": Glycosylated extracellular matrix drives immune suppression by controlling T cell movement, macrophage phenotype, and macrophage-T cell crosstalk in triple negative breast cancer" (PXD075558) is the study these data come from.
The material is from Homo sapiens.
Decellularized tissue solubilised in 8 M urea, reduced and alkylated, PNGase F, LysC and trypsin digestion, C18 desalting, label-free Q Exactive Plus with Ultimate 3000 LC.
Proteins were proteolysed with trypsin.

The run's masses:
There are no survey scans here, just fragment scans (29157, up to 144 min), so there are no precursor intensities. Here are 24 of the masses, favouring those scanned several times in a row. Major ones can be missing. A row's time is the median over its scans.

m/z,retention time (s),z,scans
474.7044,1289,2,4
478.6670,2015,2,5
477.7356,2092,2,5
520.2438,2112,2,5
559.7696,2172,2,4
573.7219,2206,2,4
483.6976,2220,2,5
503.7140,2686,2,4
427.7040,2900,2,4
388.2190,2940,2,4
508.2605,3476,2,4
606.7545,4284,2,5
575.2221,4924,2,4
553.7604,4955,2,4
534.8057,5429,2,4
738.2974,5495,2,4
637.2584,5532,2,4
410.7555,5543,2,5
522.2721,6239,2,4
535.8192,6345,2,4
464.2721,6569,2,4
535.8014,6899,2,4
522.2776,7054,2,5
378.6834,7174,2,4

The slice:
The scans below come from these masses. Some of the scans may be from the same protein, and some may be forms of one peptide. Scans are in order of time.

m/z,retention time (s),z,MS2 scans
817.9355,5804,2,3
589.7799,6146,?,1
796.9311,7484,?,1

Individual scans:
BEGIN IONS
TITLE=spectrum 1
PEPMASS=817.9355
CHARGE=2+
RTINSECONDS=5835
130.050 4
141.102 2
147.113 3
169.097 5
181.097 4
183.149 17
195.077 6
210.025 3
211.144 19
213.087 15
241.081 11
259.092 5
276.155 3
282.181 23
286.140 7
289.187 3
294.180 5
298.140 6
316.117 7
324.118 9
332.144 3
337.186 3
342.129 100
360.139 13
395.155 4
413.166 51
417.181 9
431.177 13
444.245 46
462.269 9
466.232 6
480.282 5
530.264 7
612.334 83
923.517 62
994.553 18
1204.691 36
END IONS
Hits:
- [Acetyl]-SETAPLAPTIPAPAEK	99%
Ion assignments: 130.050 -> b1; 141.102 -> AP-CO internal; 147.113 -> y1; 169.097 -> AP internal; 183.149 -> PL-CO internal; 211.144 -> PL internal; 241.081 -> b2-H2O; 259.092 -> b2; 276.155 -> y2; 282.181 -> APL internal; 298.140 -> PAE internal; 332.144 -> a3; 337.186 -> PAPA internal; 342.129 -> b3-H2O; 360.139 -> b3; 413.166 -> b4-H2O; 431.177 -> b4; 444.245 -> y4; 466.232 -> PAPAE internal; 480.282 -> PLAPT internal; 612.334 -> y6; 923.517 -> y9; 994.553 -> y10; 1204.691 -> y12

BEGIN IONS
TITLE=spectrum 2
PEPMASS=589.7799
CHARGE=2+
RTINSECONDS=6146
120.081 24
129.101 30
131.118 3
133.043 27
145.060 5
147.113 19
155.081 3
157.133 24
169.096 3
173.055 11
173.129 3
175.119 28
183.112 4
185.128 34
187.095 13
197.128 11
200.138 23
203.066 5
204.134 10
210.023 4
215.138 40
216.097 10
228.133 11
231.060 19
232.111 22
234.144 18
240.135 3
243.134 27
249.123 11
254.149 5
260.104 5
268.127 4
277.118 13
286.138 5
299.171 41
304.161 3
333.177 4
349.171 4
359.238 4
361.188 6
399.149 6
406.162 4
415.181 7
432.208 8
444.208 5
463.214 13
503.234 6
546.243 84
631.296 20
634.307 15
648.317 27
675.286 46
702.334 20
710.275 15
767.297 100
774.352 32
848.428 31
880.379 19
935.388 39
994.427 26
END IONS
Hits:
- IANLGSC[Carbamidomethyl]NDSK	99%
Ion assignments: 129.101 -> y1-H2O; 133.043 -> imm C(cam); 147.113 -> y1; 157.133 -> a2; 185.128 -> b2; 234.144 -> y2; 299.171 -> b3; 349.171 -> y3; 463.214 -> y4; 710.275 -> y6; 767.297 -> y7; 880.379 -> y8; 994.427 -> y9

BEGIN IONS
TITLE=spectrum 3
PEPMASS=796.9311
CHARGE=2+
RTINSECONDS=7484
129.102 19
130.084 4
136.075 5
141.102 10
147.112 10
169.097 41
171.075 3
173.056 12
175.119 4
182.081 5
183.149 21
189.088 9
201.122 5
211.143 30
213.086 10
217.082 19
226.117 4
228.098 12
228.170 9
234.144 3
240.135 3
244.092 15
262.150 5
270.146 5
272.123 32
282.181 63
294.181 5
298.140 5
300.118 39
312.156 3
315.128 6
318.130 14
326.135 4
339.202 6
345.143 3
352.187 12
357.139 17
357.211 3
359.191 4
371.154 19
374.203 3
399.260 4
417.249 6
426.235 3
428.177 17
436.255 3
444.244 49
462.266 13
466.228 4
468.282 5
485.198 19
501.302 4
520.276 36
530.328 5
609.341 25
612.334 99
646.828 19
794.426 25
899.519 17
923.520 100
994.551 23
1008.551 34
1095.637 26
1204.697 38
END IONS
Compared with scan 1, the neutral mass is about 42.01 Da lighter. The peaks in common include that scan's y1, y4, y6, y9, y10 and y12. Shifted by that mass: that scan's b2 to 217.082, b3 to 318.130.
Hits:
- SETAPLAPTIPAPAEK	99%
Ion assignments: 129.102 -> y1-H2O; 130.084 -> y1-NH3; 141.102 -> AP-CO internal; 147.112 -> y1; 169.097 -> AP internal; 183.149 -> PL-CO internal; 189.088 -> a2; 211.143 -> PL internal; 217.082 -> b2; 240.135 -> APA internal; 270.146 -> TAP internal; 282.181 -> APL internal; 298.140 -> PAE internal; 300.118 -> b3-H2O; 318.130 -> b3; 371.154 -> b4-H2O; 426.235 -> y4-H2O; 444.244 -> y4; 462.266 -> y9++; 466.228 -> PAPAE internal; 612.334 -> y6; 923.520 -> y9; 994.551 -> y10; 1204.697 -> y12

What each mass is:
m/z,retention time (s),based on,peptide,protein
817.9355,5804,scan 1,[Acetyl]-SETAPLAPTIPAPAEK,H1-3
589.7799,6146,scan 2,IANLGSC[Carbamidomethyl]NDSK,S100A14
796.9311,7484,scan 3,SETAPLAPTIPAPAEK,H1-3